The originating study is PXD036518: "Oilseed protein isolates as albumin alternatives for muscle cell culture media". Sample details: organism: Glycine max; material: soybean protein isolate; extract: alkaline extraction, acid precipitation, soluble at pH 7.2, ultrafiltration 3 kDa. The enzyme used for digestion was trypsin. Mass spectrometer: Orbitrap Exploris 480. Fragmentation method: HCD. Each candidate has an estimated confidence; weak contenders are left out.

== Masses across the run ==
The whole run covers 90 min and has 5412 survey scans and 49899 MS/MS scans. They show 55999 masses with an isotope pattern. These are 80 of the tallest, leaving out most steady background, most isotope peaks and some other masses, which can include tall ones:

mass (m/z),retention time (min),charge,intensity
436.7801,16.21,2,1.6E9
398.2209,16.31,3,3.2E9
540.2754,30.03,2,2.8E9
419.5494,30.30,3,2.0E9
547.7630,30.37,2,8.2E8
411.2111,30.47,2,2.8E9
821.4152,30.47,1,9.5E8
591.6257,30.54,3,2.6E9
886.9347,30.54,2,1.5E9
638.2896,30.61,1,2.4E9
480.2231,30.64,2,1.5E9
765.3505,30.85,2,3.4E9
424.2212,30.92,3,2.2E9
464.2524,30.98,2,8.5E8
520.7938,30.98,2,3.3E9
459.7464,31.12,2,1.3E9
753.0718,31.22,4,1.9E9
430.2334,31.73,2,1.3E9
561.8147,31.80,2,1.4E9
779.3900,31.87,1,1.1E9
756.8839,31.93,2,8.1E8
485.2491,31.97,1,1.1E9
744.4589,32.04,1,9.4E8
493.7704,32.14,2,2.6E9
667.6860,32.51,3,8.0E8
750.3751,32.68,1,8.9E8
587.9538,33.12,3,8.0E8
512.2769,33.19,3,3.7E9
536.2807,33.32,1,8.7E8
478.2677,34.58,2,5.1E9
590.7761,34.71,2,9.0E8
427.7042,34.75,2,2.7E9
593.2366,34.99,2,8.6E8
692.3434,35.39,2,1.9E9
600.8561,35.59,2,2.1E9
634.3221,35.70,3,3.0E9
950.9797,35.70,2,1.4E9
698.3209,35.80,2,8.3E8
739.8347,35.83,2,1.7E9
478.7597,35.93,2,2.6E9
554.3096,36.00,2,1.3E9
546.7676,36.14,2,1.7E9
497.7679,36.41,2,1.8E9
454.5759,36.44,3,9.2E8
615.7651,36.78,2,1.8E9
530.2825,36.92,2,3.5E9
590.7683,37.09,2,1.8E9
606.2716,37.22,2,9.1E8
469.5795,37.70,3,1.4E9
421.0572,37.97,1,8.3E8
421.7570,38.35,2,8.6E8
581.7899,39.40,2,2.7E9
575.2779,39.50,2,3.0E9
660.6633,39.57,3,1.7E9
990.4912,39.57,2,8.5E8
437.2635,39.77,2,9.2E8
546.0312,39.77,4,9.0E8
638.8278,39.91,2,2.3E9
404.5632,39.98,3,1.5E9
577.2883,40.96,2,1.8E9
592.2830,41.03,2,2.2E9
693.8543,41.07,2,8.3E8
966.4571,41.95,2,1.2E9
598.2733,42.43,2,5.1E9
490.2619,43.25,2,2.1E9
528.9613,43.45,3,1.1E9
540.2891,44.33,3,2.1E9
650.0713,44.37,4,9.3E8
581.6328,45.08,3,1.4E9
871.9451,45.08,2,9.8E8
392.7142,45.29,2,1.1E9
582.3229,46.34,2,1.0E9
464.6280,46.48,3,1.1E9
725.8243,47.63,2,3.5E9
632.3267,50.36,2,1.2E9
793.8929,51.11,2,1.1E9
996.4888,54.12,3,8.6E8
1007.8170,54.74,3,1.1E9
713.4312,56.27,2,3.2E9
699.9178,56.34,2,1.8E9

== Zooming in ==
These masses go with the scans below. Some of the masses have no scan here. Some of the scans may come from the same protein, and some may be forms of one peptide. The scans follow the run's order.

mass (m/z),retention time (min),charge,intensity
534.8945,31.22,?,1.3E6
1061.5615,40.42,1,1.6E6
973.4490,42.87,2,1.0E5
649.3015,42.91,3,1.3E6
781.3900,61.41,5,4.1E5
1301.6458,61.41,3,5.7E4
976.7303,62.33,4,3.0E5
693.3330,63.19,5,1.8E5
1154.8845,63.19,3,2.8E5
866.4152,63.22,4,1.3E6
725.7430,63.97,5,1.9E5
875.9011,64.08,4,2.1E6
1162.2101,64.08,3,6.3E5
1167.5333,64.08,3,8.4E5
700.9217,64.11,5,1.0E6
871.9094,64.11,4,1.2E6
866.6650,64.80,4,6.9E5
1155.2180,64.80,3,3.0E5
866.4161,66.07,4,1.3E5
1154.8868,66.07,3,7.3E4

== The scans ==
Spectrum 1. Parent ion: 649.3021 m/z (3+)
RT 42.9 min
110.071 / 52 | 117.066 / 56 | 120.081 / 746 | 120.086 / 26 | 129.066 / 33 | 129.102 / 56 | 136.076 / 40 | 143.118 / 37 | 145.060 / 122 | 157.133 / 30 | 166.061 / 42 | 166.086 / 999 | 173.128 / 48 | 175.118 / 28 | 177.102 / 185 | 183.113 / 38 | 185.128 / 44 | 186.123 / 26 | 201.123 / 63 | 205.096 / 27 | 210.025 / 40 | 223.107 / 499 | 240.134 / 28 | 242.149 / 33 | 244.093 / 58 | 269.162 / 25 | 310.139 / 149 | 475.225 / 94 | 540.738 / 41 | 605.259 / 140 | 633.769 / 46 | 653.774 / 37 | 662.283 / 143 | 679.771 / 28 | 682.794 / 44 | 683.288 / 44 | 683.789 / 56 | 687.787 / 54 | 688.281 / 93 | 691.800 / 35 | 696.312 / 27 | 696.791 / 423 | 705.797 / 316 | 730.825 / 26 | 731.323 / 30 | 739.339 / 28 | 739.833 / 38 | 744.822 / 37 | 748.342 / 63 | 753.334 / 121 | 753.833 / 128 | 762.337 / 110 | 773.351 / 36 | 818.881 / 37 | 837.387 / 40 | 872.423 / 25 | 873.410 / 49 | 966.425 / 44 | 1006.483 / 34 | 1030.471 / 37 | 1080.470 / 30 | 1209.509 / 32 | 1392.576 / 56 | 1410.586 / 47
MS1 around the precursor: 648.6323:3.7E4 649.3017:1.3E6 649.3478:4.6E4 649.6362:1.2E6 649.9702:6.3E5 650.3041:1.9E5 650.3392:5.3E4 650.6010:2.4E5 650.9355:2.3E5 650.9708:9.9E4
Identified fragments: 110.071 [Imm-H] | 117.066 [internal-GS-28] | 120.081 [Imm-F] | 145.060 [internal-GS] | 166.086 [y1] | 173.128 [internal-SI-28] | 183.113 [internal-SI-18] | 186.123 [b2] | 201.123 [internal-SI] | 205.096 [y2-18] | 223.107 [y2] | 244.093 [internal-EN] | 310.139 [y3] | 540.738 [b9^2+] | 605.259 [b10^2+] | 633.769 [b11^2+] | 653.774 [b12-17^2+] | 662.283 [b12^2+] | 696.791 [b13-18^2+] | 705.797 [b13^2+] | 753.334 [b14-18^2+] | 753.833 [b14-18^2+ 13C] | 762.337 [b14^2+] | 818.881 [b15^2+] | 837.387 [b7] | 966.425 [b8] | 1080.470 [b9] | 1209.509 [b10] | 1392.576 [b13-18] | 1410.586 [b13]
Hits: {"GKHQQEEENEGGSILSGF": "99%"}
From: Glycinin G1 (GY1, P04776)

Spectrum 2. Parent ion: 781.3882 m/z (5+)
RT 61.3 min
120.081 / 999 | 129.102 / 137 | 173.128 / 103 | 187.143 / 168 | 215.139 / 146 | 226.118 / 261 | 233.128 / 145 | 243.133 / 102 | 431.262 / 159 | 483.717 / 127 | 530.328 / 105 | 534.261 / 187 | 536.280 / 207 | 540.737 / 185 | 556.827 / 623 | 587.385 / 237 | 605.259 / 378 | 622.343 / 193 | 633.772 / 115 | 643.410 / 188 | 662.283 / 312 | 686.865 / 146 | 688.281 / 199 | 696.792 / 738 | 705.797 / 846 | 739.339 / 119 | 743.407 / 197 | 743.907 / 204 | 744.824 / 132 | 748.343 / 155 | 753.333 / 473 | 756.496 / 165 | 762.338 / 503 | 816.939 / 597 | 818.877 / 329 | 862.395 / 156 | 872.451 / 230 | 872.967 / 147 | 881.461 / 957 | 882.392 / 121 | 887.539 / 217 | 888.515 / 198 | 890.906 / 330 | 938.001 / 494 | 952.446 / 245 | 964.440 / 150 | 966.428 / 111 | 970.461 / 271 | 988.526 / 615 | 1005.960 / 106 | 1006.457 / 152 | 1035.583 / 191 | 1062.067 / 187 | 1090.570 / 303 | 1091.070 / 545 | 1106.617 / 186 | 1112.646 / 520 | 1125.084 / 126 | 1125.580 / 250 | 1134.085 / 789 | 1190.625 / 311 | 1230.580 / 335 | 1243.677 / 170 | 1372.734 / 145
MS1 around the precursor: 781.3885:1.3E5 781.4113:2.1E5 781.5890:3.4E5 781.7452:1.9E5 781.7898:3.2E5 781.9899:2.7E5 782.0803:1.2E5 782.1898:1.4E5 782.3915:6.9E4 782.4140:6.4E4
Against scan 1, this peptide measures about 1957.02 Da heavier. The peaks in common include scan 1's b8, b9^2+, b10^2+, b11^2+, b12^2+, b13^2+, b14^2+ and b15^2+.
Identified fragments: 120.081 [Imm-F] | 129.102 [y1-18] | 187.143 [internal-TL-28] | 215.139 [internal-TL] | 243.133 [internal-LE] | 483.717 [b8^2+] | 540.737 [b9^2+] | 587.385 [y5] | 605.259 [b10^2+] | 622.343 [y11^2+] | 633.772 [b11^2+] | 662.283 [b12^2+] | 686.865 [y12^2+] | 696.792 [b13-18^2+] | 705.797 [b13^2+] | 743.407 [y13^2+] | 743.907 [y13^2+ 13C] | 753.333 [b14-18^2+] | 762.338 [b14^2+] | 816.939 [y14^2+] | 818.877 [b15^2+] | 862.395 [b16^2+] | 872.451 [y15-18^2+] | 881.461 [y15^2+] | 882.392 [b17-17^2+] | 888.515 [y8] | 890.906 [b17^2+] | 938.001 [y16^2+] | 964.440 [b18^2+] | 966.428 [b8] | 988.526 [y17^2+] | 1005.960 [b19-18^2+] | 1006.457 [b19-17^2+] | 1035.583 [y9] | 1062.067 [y18^2+] | 1090.570 [y19^2+] | 1091.070 [y19^2+ 13C] | 1106.617 [y10] | 1125.084 [y20-18^2+] | 1125.580 [y20-17^2+] | 1134.085 [y20^2+] | 1190.625 [y21^2+] | 1243.677 [y11] | 1372.734 [y12]
Hits: {"GKHQQEEENEGGSILSGFTLEFLEHAFSVDKQIAK": "99%"}
From: Glycinin G1 (GY1, P04776)

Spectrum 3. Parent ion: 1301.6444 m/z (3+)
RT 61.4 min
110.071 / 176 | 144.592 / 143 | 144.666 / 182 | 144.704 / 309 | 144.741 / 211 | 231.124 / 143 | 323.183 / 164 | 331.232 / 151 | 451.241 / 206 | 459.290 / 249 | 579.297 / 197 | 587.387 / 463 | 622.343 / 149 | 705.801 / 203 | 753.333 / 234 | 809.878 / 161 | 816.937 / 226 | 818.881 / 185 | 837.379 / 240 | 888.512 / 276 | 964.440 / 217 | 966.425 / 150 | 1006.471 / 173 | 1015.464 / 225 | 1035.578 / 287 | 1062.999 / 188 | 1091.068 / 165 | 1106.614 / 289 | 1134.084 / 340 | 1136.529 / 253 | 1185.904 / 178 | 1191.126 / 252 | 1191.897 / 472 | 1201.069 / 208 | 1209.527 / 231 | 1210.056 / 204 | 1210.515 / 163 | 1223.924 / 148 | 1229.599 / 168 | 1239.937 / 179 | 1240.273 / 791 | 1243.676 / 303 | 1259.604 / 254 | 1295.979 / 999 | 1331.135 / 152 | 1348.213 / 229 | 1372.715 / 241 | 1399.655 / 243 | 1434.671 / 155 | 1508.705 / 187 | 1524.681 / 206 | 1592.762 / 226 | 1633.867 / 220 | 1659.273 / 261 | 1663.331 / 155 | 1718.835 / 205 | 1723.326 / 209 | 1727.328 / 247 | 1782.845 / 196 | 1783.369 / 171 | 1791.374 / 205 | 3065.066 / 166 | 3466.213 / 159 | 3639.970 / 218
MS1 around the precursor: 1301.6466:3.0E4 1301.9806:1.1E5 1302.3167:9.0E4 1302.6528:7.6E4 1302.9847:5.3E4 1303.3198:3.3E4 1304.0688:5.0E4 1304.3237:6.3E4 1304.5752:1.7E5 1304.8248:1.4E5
Same neutral mass as scan 2, in a different charge state and at about the same time. Recurring here: that scan's y8, y9, y10, y11, y11^2+, y12, y14^2+ and y20^2+.
Identified fragments: 110.071 [Imm-H] | 323.183 [b3] | 331.232 [y3] | 451.241 [b4] | 459.290 [y4] | 579.297 [b5] | 587.387 [y5] | 622.343 [y11^2+] | 705.801 [b13^2+] | 753.333 [b14-18^2+] | 809.878 [b15-18^2+] | 816.937 [y14^2+] | 818.881 [b15^2+] | 837.379 [b7] | 888.512 [y8] | 964.440 [b18^2+] | 966.425 [b8] | 1035.578 [y9] | 1062.999 [b20-17^2+] | 1106.614 [y10] | 1134.084 [y20^2+] | 1239.937 [y33^3+] | 1243.676 [y11] | 1295.979 [parent-17^3+] | 1372.715 [y12] | 1434.671 [b26^2+] | 1592.762 [b29-17^2+]
Hits: {"GKHQQEEENEGGSILSGFTLEFLEHAFSVDKQIAK": "99%"}
From: Glycinin G1 (GY1, P04776)

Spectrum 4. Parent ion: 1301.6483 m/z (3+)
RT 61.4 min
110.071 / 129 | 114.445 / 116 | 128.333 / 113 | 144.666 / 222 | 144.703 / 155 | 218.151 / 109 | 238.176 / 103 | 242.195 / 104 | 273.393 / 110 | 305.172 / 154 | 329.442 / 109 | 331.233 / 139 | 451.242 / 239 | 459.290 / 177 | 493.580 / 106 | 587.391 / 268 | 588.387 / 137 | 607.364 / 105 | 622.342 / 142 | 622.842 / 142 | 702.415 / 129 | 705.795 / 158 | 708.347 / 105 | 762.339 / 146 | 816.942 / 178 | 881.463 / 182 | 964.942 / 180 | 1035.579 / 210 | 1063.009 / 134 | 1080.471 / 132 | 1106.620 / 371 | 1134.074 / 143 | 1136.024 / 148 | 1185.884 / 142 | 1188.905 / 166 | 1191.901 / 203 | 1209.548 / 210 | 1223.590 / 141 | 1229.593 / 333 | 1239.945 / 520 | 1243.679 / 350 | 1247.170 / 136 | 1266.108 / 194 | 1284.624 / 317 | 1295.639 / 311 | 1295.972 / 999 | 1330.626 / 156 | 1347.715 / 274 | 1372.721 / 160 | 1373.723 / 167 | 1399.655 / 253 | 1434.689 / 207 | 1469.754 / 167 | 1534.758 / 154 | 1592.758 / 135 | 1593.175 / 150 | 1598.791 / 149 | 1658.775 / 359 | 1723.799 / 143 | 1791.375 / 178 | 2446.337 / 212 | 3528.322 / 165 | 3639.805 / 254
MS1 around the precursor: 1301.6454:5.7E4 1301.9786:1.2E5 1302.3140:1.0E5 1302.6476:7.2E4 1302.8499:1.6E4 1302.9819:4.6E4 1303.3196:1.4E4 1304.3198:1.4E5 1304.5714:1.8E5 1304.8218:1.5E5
Same precursor as scan 3 and at about the same time. Shared peaks include scan 3's y9, y10, y11, y11^2+, y12, y14^2+, y20^2+ and y33^3+.
Identified fragments: 110.071 [Imm-H] | 218.151 [y2] | 305.172 [b3-18] | 331.233 [y3] | 451.242 [b4] | 459.290 [y4] | 587.391 [y5] | 622.342 [y11^2+] | 622.842 [y11^2+ 13C] | 702.415 [y6] | 705.795 [b13^2+] | 708.347 [b6] | 762.339 [b14^2+] | 816.942 [y14^2+] | 881.463 [y15^2+] | 1035.579 [y9] | 1063.009 [b20-17^2+] | 1080.471 [b9] | 1106.620 [y10] | 1134.074 [y20^2+] | 1136.024 [b21^2+] | 1209.548 [b22^2+] | 1239.945 [y33^3+] | 1243.679 [y11] | 1247.170 [y22^2+] | 1266.108 [b23^2+] | 1295.639 [parent-18^3+] | 1295.972 [parent-17^3+] | 1330.626 [b24^2+] | 1347.715 [y25^2+] | 1372.721 [y12] | 1373.723 [y12 13C] | 1434.689 [b26^2+] | 1592.758 [b29-17^2+] | 1658.775 [b30^2+] | 1723.799 [b16]
Hits: {"GKHQQEEENEGGSILSGFTLEFLEHAFSVDKQIAK": "99%"}
From: Glycinin G1 (GY1, P04776)

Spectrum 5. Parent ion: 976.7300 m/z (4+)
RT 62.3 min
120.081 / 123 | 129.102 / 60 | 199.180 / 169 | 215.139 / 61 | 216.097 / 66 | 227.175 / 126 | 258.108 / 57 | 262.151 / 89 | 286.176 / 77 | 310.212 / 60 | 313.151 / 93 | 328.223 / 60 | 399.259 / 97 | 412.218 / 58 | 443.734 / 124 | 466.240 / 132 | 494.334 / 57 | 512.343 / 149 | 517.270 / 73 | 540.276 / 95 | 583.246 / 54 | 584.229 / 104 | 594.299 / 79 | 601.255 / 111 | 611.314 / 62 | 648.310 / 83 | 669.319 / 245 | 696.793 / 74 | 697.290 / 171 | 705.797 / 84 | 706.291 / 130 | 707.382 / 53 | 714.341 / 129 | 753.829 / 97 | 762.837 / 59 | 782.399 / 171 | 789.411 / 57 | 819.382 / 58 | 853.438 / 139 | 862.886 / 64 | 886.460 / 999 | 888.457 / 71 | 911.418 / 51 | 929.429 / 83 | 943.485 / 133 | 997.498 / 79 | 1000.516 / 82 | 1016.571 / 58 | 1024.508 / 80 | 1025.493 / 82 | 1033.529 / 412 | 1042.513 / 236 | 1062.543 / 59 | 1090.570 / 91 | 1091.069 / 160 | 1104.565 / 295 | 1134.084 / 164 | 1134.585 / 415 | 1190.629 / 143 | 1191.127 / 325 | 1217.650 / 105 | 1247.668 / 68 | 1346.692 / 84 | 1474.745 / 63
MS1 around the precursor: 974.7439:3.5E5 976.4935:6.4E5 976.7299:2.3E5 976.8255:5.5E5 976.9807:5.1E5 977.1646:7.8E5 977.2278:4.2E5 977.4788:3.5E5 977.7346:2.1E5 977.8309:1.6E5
Identified fragments: 120.081 [Imm-F] | 129.102 [y1-18] | 697.290 [b13-18^2+] | 706.291 [b13^2+] | 753.829 [b14-18^2+] | 762.837 [b14^2+] | 819.382 [b15^2+] | 862.886 [b16^2+] | 1090.570 [y19^2+] | 1091.069 [y19^2+ 13C] | 1134.084 [y20^2+] | 1134.585 [y20^2+ 13C] | 1190.629 [y21^2+] | 1191.127 [y21^2+ 13C]
Hits: {"GKHQQEEEN(deam)EGGSILSGFTLEFLEHAFSVDKQIAK": "25%", "GKHQ(deam)QEEENEGGSILSGFTLEFLEHAFSVDKQIAK": "10%", "GKHQQ(deam)EEENEGGSILSGFTLEFLEHAFSVDKQIAK": "10%", "GKHQQEEENEGGSILSGFTLEFLEHAFSVDKQ(deam)IAK": "5%"}
The site of the modification is ambiguous.
From: Glycinin G1 (GY1, P04776), if the peptide is right

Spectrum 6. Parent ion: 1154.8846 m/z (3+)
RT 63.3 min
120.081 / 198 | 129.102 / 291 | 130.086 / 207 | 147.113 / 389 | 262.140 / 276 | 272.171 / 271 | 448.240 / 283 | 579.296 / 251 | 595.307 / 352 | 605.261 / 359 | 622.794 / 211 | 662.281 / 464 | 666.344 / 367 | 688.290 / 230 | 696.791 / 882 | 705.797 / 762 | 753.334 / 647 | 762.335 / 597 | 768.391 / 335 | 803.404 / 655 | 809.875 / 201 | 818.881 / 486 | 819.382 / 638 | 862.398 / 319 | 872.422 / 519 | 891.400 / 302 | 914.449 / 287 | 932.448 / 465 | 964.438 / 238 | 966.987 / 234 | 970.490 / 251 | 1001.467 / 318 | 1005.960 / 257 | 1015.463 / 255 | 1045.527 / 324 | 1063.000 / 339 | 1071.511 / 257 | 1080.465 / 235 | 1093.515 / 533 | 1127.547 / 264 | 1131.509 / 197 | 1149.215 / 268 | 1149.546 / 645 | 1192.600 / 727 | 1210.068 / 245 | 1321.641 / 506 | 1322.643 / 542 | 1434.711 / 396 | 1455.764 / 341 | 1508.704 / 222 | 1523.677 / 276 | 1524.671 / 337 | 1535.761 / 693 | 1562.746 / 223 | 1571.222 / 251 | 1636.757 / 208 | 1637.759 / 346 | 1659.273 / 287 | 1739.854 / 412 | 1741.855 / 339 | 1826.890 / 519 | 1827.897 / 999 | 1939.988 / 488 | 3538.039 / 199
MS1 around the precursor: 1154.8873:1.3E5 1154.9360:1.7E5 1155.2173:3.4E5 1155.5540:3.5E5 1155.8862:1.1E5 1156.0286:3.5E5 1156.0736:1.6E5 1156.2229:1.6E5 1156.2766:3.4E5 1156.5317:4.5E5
Relative to scan 2, the neutral mass is about 440.27 Da lighter. Shared peaks include scan 2's b10^2+, b12^2+, b13^2+, b14^2+, b15^2+, b16^2+ and b18^2+. Shifted by that mass: that scan's y5 to 147.113 (y1 here), y8 to 448.240 (y4 here), y9 to 595.307 (y5 here), y10 to 666.344 (y6 here), y11 to 803.404 (y7 here).
Identified fragments: 120.081 [Imm-F] | 129.102 [y1-18] | 130.086 [y1-17] | 147.113 [y1] | 262.140 [y2] | 448.240 [y4] | 579.296 [b5] | 595.307 [y5] | 605.261 [b10^2+] | 662.281 [b12^2+] | 666.344 [y6] | 696.791 [b13-18^2+] | 705.797 [b13^2+] | 753.334 [b14-18^2+] | 762.335 [b14^2+] | 768.391 [y13^2+] | 803.404 [y7] | 809.875 [b15-18^2+] | 818.881 [b15^2+] | 819.382 [b7-18] | 862.398 [b16^2+] | 932.448 [y8] | 964.438 [b18^2+] | 970.490 [y17^2+] | 1005.960 [b19-18^2+] | 1045.527 [y9] | 1063.000 [b20-17^2+] | 1071.511 [b20^2+] | 1080.465 [b9] | 1149.215 [parent-17^3+] | 1149.546 [parent-17^3+ 13C] | 1192.600 [y10] | 1321.641 [y11] | 1322.643 [y11 13C] | 1434.711 [y12] | 1523.677 [b14] | 1524.671 [b14 13C] | 1535.761 [y13] | 1636.757 [b15] | 1637.759 [b15 13C] | 1739.854 [y15] | 1826.890 [y16] | 1827.897 [y16 13C] | 1939.988 [y17]
Hits: {"GKHQQEEENEGGSILSGFTLEFLEHAFSVDK": "99%"}
From: Glycinin G1 (GY1, P04776)

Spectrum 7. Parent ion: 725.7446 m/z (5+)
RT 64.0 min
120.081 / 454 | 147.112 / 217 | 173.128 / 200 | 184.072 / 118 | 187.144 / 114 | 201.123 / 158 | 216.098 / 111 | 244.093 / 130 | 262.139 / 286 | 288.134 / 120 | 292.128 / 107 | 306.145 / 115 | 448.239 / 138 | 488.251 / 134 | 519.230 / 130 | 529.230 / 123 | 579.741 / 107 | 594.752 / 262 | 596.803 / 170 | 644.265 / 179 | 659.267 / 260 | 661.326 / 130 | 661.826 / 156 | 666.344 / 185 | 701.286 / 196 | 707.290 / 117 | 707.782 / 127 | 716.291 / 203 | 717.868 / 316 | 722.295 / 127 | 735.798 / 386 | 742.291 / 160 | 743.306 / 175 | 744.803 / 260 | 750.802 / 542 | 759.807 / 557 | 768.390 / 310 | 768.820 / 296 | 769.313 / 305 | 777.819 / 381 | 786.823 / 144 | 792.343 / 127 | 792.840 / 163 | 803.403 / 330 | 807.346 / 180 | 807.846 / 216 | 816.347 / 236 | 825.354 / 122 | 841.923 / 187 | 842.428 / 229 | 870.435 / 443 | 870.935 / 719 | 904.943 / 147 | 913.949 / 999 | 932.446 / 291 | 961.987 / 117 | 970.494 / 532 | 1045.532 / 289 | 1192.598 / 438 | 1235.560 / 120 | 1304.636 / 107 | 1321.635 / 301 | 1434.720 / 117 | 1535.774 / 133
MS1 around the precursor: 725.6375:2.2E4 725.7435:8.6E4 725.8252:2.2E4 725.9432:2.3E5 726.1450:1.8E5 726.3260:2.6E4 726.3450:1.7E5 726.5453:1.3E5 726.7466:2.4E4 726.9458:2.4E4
Compared with scan 6, this peptide measures about 162.05 Da heavier. Shared peaks include that scan's y8, y9, y10, y11, y12, y13, y13^2+ and y17^2+. Moved by the same mass, divided by the ion's charge: that scan's b12^2+ to 743.306, b13^2+ to 786.823.
Identified fragments: 120.081 [Imm-F] | 147.112 [y1] | 173.128 [internal-SI-28] | 201.123 [internal-SI] | 216.098 [internal-EN-28] | 244.093 [internal-EN] | 262.139 [y2] | 288.134 [internal-GFT-18] | 292.128 [internal-SGF] | 306.145 [internal-GFT] | 448.239 [y4] | 596.803 [y10^2+] | 661.326 [y11^2+] | 661.826 [y11^2+ 13C] | 666.344 [y6] | 717.868 [y12^2+] | 743.306 [b12^2+] | 768.390 [y13^2+] | 777.819 [b13-18^2+] | 786.823 [b13^2+] | 803.403 [y7] | 841.923 [y14^2+] | 842.428 [y14^2+ 13C] | 870.435 [y15^2+] | 870.935 [y15^2+ 13C] | 904.943 [y16-18^2+] | 913.949 [y16^2+] | 932.446 [y8] | 961.987 [y17-17^2+] | 970.494 [y17^2+] | 1045.532 [y9] | 1192.598 [y10] | 1321.635 [y11] | 1434.720 [y12] | 1535.774 [y13]
Hits: {"GK(hex)HQQEEENEGGSILSGFTLEFLEHAFSVDK": "70%"}
From: Glycinin G1 (GY1, P04776), if the peptide is right

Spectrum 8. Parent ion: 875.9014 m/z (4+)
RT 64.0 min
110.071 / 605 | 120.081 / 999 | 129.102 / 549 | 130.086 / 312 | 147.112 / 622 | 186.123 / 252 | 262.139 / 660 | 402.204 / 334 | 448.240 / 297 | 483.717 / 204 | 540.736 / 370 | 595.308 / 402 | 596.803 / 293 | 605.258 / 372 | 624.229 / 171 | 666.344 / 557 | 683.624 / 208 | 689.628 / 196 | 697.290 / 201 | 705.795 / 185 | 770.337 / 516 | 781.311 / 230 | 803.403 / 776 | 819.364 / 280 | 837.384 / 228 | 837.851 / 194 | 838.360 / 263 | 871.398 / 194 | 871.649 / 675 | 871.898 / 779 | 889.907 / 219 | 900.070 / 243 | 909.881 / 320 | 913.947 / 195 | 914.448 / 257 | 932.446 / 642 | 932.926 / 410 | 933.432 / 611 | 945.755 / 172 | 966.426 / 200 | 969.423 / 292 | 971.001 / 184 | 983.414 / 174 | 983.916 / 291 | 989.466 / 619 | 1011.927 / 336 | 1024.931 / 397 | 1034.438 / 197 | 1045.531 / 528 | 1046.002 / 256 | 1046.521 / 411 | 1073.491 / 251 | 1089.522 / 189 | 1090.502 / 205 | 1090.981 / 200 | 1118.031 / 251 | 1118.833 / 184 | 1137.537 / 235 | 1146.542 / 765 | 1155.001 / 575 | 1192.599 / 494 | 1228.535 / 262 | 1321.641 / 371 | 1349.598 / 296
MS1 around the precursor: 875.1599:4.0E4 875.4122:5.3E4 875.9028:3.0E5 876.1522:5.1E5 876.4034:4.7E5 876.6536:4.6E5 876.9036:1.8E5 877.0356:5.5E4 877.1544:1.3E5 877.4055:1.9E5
Identified fragments: no ion series assigned
Hits: no reliable match

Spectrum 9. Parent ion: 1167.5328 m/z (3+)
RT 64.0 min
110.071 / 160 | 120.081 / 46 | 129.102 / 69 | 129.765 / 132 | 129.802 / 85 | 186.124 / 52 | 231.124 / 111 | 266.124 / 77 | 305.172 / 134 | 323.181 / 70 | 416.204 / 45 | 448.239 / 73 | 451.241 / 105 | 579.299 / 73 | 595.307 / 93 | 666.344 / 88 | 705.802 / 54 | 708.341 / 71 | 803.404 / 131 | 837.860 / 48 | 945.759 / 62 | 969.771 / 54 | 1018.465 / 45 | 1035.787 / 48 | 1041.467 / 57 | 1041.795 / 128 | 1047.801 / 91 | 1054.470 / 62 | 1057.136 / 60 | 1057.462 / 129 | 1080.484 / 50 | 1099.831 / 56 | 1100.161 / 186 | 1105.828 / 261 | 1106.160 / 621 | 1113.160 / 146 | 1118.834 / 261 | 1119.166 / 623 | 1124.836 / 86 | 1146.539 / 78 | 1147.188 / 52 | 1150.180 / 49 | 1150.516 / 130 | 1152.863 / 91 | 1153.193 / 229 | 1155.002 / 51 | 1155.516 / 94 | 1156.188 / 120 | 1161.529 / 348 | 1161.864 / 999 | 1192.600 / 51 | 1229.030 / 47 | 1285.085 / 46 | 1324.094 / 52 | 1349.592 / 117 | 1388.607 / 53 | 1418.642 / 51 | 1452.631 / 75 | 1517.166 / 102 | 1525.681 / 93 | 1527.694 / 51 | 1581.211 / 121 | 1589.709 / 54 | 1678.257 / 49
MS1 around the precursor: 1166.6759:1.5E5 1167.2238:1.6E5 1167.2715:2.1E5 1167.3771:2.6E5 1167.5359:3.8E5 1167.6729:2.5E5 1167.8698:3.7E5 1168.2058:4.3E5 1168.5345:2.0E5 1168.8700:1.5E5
Identified fragments: no ion series assigned
Hits: no peptide assigned

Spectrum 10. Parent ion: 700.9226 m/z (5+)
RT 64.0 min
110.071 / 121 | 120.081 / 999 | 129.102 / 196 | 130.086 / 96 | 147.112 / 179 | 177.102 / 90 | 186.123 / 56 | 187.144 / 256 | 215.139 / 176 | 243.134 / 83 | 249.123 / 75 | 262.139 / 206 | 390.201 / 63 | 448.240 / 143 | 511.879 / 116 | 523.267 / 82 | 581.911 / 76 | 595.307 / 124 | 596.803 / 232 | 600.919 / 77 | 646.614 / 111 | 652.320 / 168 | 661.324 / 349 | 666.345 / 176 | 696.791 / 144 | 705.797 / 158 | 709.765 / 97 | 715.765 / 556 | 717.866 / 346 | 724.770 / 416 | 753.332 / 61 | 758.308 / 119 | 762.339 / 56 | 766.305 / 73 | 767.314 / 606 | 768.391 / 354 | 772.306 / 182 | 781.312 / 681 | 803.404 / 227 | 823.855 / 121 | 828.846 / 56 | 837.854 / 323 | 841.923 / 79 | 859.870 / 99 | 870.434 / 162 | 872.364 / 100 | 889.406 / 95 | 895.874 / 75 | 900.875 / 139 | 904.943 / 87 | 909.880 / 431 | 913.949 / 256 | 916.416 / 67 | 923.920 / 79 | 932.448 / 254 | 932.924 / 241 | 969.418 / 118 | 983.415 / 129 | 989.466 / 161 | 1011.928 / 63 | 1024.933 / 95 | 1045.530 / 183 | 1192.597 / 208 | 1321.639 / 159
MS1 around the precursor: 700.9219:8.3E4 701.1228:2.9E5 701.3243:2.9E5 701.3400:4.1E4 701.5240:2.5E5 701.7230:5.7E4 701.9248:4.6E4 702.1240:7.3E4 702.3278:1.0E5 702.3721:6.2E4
Compared with scan 6, the neutral mass is about 37.94 Da heavier. The peaks in common include scan 6's y5, y6, y7, y8, y9, y10, y11 and y13^2+. Moved by the same mass, divided by the ion's charge: scan 6's b13^2+ to 724.770, b14^2+ to 781.312, b15^2+ to 837.854, b18^2+ to 983.415.
Identified fragments: 110.071 [Imm-H] | 120.081 [Imm-F] | 129.102 [y1-18] | 130.086 [y1-17] | 147.112 [y1] | 186.123 [b2] | 187.144 [internal-TL-28] | 215.139 [internal-TL] | 243.134 [internal-LE] | 249.123 [internal-FT] | 262.139 [y2] | 390.201 [internal-LEF] | 448.240 [y4] | 523.267 [y9^2+] | 595.307 [y5] | 596.803 [y10^2+] | 652.320 [y11-18^2+] | 661.324 [y11^2+] | 666.345 [y6] | 715.765 [b13-18^2+] | 717.866 [y12^2+] | 724.770 [b13^2+] | 768.391 [y13^2+] | 772.306 [b14-18^2+] | 781.312 [b14^2+] | 803.404 [y7] | 828.846 [b15-18^2+] | 837.854 [b15^2+] | 841.923 [y14^2+] | 870.434 [y15^2+] | 872.364 [b16-18^2+] | 900.875 [b17-18^2+] | 904.943 [y16-18^2+] | 909.880 [b17^2+] | 913.949 [y16^2+] | 932.448 [y8] | 983.415 [b18^2+] | 1024.933 [b19-18^2+] | 1045.530 [y9] | 1192.597 [y10] | 1321.639 [y11]
Hits: {"GKHQQEEENEGGSILSGFTLEFLEHAFSVDK, carrying a calcium ion in place of two protons (+37.947 Da) at an undetermined site": "90%"}
From: Glycinin G1 (GY1, P04776)

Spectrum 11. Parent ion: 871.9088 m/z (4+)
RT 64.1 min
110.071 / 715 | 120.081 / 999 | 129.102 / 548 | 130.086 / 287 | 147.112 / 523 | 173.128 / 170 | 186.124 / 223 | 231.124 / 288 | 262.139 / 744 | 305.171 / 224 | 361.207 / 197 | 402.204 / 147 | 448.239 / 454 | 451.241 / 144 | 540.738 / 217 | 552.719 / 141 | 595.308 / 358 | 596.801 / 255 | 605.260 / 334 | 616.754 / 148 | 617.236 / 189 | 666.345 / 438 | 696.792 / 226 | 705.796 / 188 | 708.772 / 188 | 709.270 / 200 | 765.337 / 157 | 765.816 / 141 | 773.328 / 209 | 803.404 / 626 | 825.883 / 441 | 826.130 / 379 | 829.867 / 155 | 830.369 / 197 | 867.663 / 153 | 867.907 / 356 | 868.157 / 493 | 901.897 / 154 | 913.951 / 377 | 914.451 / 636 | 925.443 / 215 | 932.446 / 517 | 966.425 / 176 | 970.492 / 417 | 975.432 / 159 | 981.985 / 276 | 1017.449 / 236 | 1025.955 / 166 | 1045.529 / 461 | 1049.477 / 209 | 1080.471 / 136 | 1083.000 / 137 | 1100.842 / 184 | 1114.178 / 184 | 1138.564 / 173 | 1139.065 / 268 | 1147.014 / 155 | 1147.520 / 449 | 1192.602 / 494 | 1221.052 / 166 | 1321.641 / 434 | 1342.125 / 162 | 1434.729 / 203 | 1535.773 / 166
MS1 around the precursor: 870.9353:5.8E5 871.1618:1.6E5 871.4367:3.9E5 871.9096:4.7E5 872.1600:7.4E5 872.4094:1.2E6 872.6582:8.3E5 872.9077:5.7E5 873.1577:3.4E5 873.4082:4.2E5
Identified fragments: no ion series assigned
Hits: no peptide assigned

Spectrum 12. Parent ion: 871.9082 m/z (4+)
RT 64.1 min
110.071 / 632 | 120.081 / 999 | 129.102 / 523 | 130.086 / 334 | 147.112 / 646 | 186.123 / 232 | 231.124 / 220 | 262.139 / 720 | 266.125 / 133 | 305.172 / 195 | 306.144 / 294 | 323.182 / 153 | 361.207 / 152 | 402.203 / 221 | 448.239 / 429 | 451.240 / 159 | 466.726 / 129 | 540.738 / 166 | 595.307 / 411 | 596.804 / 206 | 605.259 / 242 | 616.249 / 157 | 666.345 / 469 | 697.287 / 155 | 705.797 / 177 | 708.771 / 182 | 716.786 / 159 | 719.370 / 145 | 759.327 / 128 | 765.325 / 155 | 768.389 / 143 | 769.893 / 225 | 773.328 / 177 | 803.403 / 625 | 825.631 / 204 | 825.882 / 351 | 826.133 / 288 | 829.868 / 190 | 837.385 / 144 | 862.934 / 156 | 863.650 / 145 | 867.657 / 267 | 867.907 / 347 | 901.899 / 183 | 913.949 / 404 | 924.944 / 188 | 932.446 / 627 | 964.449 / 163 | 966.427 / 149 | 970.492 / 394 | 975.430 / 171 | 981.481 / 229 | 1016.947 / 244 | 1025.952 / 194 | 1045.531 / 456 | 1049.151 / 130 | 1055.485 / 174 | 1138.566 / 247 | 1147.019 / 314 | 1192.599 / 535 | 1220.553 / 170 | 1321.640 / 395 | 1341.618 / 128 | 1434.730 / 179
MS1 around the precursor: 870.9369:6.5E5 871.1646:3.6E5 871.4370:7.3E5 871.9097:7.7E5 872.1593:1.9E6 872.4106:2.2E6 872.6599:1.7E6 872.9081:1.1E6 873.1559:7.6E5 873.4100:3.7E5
Relative to scan 6, the neutral mass is about 21.97 Da heavier. The peaks in common include scan 6's y7, y8, y9, y10, y11, y12, y13^2+ and y17^2+. Shifted by that mass, divided by the ion's charge: scan 6's b10^2+ to 616.249, b13^2+ to 716.786, b14^2+ to 773.328, b15^2+ to 829.868, b18^2+ to 975.430.
Identified fragments: 110.071 [Imm-H] | 120.081 [Imm-F] | 129.102 [y1-18] | 130.086 [y1-17] | 147.112 [y1] | 186.123 [b2] | 262.139 [y2] | 266.125 [internal-HQ] | 305.172 [b3-18] | 306.144 [internal-GFT] | 323.182 [b3] | 361.207 [y3] | 402.203 [y7^2+] | 448.239 [y4] | 451.240 [b4] | 466.726 [y8^2+] | 540.738 [b9^2+] | 595.307 [y5] | 596.804 [y10^2+] | 616.249 [b10^2+] | 666.345 [y6] | 716.786 [b13^2+] | 768.389 [y13^2+] | 773.328 [b14^2+] | 803.403 [y7] | 825.631 [y29^4+] | 825.882 [y29^4+ 13C] | 826.133 [y29^4+ 13C2] | 829.868 [b15^2+] | 837.385 [b7] | 867.657 [parent-17^4+] | 867.907 [parent-17^4+ 13C] | 901.899 [b17^2+] | 913.949 [y16^2+] | 932.446 [y8] | 966.427 [b8] | 970.492 [y17^2+] | 975.430 [b18^2+] | 1016.947 [b19-18^2+] | 1025.952 [b19^2+] | 1045.531 [y9] | 1147.019 [b21^2+] | 1192.599 [y10] | 1220.553 [b22^2+] | 1321.640 [y11] | 1341.618 [b24^2+] | 1434.730 [y12]
Hits: {"GKHQQEEENEGGSILSGFTLEFLEHAFSVDK with a sodium ion in place of a proton (+21.982 Da) (unlocalised)": "90%"}
From: Glycinin G1 (GY1, P04776)

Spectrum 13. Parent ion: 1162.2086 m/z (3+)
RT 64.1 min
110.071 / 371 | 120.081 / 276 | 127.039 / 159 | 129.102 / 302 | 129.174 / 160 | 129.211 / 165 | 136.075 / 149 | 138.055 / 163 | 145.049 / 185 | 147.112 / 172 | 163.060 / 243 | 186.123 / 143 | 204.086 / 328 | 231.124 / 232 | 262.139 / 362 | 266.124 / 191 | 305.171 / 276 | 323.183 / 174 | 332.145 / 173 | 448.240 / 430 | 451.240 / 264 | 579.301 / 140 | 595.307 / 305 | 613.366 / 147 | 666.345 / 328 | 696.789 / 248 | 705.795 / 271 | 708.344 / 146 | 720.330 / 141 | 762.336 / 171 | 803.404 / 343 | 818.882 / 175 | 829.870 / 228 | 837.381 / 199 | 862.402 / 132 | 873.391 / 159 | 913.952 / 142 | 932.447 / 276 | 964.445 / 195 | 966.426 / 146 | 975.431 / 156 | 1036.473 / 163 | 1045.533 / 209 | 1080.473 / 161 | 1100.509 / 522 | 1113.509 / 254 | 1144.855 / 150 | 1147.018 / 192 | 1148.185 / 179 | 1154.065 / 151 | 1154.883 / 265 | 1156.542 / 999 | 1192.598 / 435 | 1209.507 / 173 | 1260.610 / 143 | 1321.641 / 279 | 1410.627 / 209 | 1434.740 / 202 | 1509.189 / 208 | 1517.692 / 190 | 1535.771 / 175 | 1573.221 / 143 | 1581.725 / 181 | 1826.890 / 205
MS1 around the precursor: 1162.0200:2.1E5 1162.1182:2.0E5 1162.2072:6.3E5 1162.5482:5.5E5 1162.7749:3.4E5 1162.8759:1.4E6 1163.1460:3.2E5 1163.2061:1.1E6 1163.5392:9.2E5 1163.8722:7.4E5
Same neutral mass and time as scan 12, whose y6, y7, y8, y9, y10, y11, y12 and y16^2+ recur. So this is probably the same peptide, though this scan can't settle it alone.
Identified fragments: no ion series assigned
Hits: unassigned

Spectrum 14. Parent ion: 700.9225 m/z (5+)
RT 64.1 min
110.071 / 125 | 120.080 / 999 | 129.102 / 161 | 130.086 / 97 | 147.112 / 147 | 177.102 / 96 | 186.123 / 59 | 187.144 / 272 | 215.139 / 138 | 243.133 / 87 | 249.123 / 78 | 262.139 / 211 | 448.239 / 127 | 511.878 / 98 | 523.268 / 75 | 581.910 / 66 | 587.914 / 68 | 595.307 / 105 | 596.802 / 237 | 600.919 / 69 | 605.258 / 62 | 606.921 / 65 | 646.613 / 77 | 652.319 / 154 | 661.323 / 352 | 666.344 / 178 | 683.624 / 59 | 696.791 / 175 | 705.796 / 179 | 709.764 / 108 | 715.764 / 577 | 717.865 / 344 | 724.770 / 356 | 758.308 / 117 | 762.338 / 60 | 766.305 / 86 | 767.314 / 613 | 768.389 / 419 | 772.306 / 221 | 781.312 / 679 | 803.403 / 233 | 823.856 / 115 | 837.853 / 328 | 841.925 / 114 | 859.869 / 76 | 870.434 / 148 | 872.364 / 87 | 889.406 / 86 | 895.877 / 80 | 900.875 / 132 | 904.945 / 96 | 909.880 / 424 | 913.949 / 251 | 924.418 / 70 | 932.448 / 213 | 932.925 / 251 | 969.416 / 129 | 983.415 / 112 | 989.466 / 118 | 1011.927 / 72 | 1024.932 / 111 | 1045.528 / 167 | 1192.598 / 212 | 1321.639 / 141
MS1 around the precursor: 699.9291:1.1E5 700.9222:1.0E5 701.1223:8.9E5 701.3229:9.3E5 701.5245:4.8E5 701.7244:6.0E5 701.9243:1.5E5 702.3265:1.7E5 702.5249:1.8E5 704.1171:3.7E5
The same neutral mass and time as scan 10, whose y10^2+, y11, y11^2+, y12^2+, y13^2+, y14^2+, y15^2+ and y16^2+ recur. So it is probably the same peptide, though this scan can't settle it alone.
Identified fragments: no ion series assigned
Hits: not identified

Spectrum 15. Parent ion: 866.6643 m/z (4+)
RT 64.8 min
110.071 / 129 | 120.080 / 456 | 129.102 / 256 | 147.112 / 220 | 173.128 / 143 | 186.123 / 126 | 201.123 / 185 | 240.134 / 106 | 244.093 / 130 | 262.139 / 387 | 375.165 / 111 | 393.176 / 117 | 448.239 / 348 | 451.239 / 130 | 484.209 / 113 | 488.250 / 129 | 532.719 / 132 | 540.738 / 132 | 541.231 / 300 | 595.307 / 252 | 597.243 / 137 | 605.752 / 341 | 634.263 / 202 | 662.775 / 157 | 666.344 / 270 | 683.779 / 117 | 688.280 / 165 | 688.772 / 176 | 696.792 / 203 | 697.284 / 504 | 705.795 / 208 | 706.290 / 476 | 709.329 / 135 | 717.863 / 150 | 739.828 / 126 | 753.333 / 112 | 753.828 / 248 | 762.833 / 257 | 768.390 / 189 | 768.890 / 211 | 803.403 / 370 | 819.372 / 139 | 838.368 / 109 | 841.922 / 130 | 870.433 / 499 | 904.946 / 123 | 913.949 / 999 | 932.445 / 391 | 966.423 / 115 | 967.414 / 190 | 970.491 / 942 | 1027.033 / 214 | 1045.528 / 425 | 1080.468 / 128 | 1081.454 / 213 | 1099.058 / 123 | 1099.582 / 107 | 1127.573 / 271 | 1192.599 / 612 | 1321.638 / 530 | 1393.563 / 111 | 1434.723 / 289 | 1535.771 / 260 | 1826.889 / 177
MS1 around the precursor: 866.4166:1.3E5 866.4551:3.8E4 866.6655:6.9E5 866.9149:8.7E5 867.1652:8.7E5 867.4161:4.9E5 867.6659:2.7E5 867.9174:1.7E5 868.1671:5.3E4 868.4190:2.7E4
Relative to scan 6, this peptide measures about 1.00 Da heavier. Recurring here: scan 6's y9, y10, y11, y12, y13, y13^2+, y16 and y17^2+. Shifted by that mass, divided by the ion's charge: that scan's b9 to 1081.454, b10^2+ to 605.752, b12^2+ to 662.775, b13^2+ to 706.290, b14^2+ to 762.833.
Identified fragments: 110.071 [Imm-H] | 120.080 [Imm-F] | 129.102 [y1-18] | 147.112 [y1] | 173.128 [internal-SI-28] | 186.123 [b2] | 201.123 [internal-SI] | 244.093 [internal-EN] | 262.139 [y2] | 393.176 [internal-SGFT] | 448.239 [y4] | 451.239 [b4] | 484.209 [b8^2+] | 532.719 [b9-17^2+] | 541.231 [b9^2+] | 595.307 [y5] | 597.243 [b10-17^2+] | 605.752 [b10^2+] | 634.263 [b11^2+] | 662.775 [b12^2+] | 666.344 [y6] | 697.284 [b13-18^2+] | 706.290 [b13^2+] | 709.329 [b6] | 717.863 [y12^2+] | 753.828 [b14-18^2+] | 762.833 [b14^2+] | 768.390 [y13^2+] | 768.890 [y13^2+ 13C] | 803.403 [y7] | 819.372 [b15^2+] | 838.368 [b7] | 841.922 [y14^2+] | 870.433 [y15^2+] | 904.946 [y16-18^2+] | 913.949 [y16^2+] | 932.445 [y8] | 967.414 [b8] | 970.491 [y17^2+] | 1027.033 [y18^2+] | 1045.528 [y9] | 1081.454 [b9] | 1099.058 [y20^2+] | 1127.573 [y21^2+] | 1192.599 [y10] | 1321.638 [y11] | 1393.563 [b13-18] | 1434.723 [y12] | 1535.771 [y13] | 1826.889 [y16]
Hits: {"GKHQQ(deam)EEENEGGSILSGFTLEFLEHAFSVDK": "90%", "GKHQ(deam)QEEENEGGSILSGFTLEFLEHAFSVDK": "5%"}
The site of the modification is ambiguous.
From: Glycinin G1 (GY1, P04776)

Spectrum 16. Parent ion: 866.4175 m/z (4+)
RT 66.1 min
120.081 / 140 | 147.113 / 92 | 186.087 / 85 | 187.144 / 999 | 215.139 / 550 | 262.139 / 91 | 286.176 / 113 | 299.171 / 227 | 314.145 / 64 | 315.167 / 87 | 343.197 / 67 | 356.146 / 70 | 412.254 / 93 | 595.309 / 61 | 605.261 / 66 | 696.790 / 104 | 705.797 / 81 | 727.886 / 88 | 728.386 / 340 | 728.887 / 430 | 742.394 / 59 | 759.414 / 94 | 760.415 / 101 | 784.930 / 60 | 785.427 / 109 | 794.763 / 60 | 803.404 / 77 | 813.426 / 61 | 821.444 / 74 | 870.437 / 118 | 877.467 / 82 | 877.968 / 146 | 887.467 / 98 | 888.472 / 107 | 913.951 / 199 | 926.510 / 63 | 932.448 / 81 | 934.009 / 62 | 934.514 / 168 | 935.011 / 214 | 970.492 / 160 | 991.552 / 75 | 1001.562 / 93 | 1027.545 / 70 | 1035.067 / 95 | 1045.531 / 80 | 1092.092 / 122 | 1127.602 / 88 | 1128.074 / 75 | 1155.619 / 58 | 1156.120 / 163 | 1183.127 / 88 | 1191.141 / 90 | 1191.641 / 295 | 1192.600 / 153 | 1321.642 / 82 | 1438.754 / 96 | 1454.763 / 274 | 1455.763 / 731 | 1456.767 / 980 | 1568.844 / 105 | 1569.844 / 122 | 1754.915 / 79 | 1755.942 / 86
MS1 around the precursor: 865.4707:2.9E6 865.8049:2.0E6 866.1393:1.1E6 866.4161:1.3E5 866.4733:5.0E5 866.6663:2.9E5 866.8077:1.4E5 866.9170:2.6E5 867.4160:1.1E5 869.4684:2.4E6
Same neutral mass as scan 6, in a different charge state, but 3 min later. Shared peaks include scan 6's y2, y5, y7, y8, y9, y10, y11 and y17^2+.
Identified fragments: 120.081 [Imm-F] | 147.113 [y1] | 262.139 [y2] | 343.197 [y3-18] | 595.309 [y5] | 605.261 [b10^2+] | 696.790 [b13-18^2+] | 705.797 [b13^2+] | 803.404 [y7] | 870.437 [y15^2+] | 913.951 [y16^2+] | 932.448 [y8] | 970.492 [y17^2+] | 1045.531 [y9] | 1192.600 [y10] | 1321.642 [y11]
Hits: {"GKHQQEEENEGGSILSGFTLEFLEHAFSVDK": "90%"}
From: Glycinin G1 (GY1, P04776)

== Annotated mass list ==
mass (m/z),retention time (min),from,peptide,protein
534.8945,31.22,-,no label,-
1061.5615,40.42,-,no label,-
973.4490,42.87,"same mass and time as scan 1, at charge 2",GKHQQEEENEGGSILSGF,GY1
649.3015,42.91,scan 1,GKHQQEEENEGGSILSGF,GY1
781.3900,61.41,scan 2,GKHQQEEENEGGSILSGFTLEFLEHAFSVDKQIAK,GY1
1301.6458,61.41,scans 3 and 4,GKHQQEEENEGGSILSGFTLEFLEHAFSVDKQIAK,GY1
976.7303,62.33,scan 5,GKHQQEEEN(deam)EGGSILSGFTLEFLEHAFSVDKQIAK (only a guess),"GY1, if the peptide is right"
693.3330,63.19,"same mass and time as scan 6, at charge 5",GKHQQEEENEGGSILSGFTLEFLEHAFSVDK,GY1
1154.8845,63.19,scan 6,GKHQQEEENEGGSILSGFTLEFLEHAFSVDK,GY1
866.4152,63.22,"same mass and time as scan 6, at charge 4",GKHQQEEENEGGSILSGFTLEFLEHAFSVDK,GY1
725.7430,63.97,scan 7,GK(hex)HQQEEENEGGSILSGFTLEFLEHAFSVDK (uncertain),"GY1, if the peptide is right"
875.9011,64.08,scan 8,no label,-
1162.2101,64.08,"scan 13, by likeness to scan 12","GKHQQEEENEGGSILSGFTLEFLEHAFSVDK and a sodium ion in place of a proton (+21.982 Da), position not fixed by the fragments",GY1
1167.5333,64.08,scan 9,no label,-
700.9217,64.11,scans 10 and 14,"GKHQQEEENEGGSILSGFTLEFLEHAFSVDK, carrying a calcium ion in place of two protons (+37.947 Da) at an undetermined site",GY1
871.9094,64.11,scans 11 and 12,"GKHQQEEENEGGSILSGFTLEFLEHAFSVDK plus a sodium ion in place of a proton (+21.982 Da), site not determined",GY1
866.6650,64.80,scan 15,GKHQQ(deam)EEENEGGSILSGFTLEFLEHAFSVDK (site uncertain),GY1
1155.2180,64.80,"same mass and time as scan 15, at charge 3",GKHQQ(deam)EEENEGGSILSGFTLEFLEHAFSVDK (site uncertain),GY1
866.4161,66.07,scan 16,GKHQQEEENEGGSILSGFTLEFLEHAFSVDK,GY1
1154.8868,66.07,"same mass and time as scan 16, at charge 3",GKHQQEEENEGGSILSGFTLEFLEHAFSVDK,GY1

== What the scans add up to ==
- Scans 1, 2, 3, 4, 6, 10, 12, 15 and 16: 3 peptides of Glycinin G1 (GY1, P04776). These scans cover residues 207-241 of its 495 residues. Scans 5 and 7 may belong here too.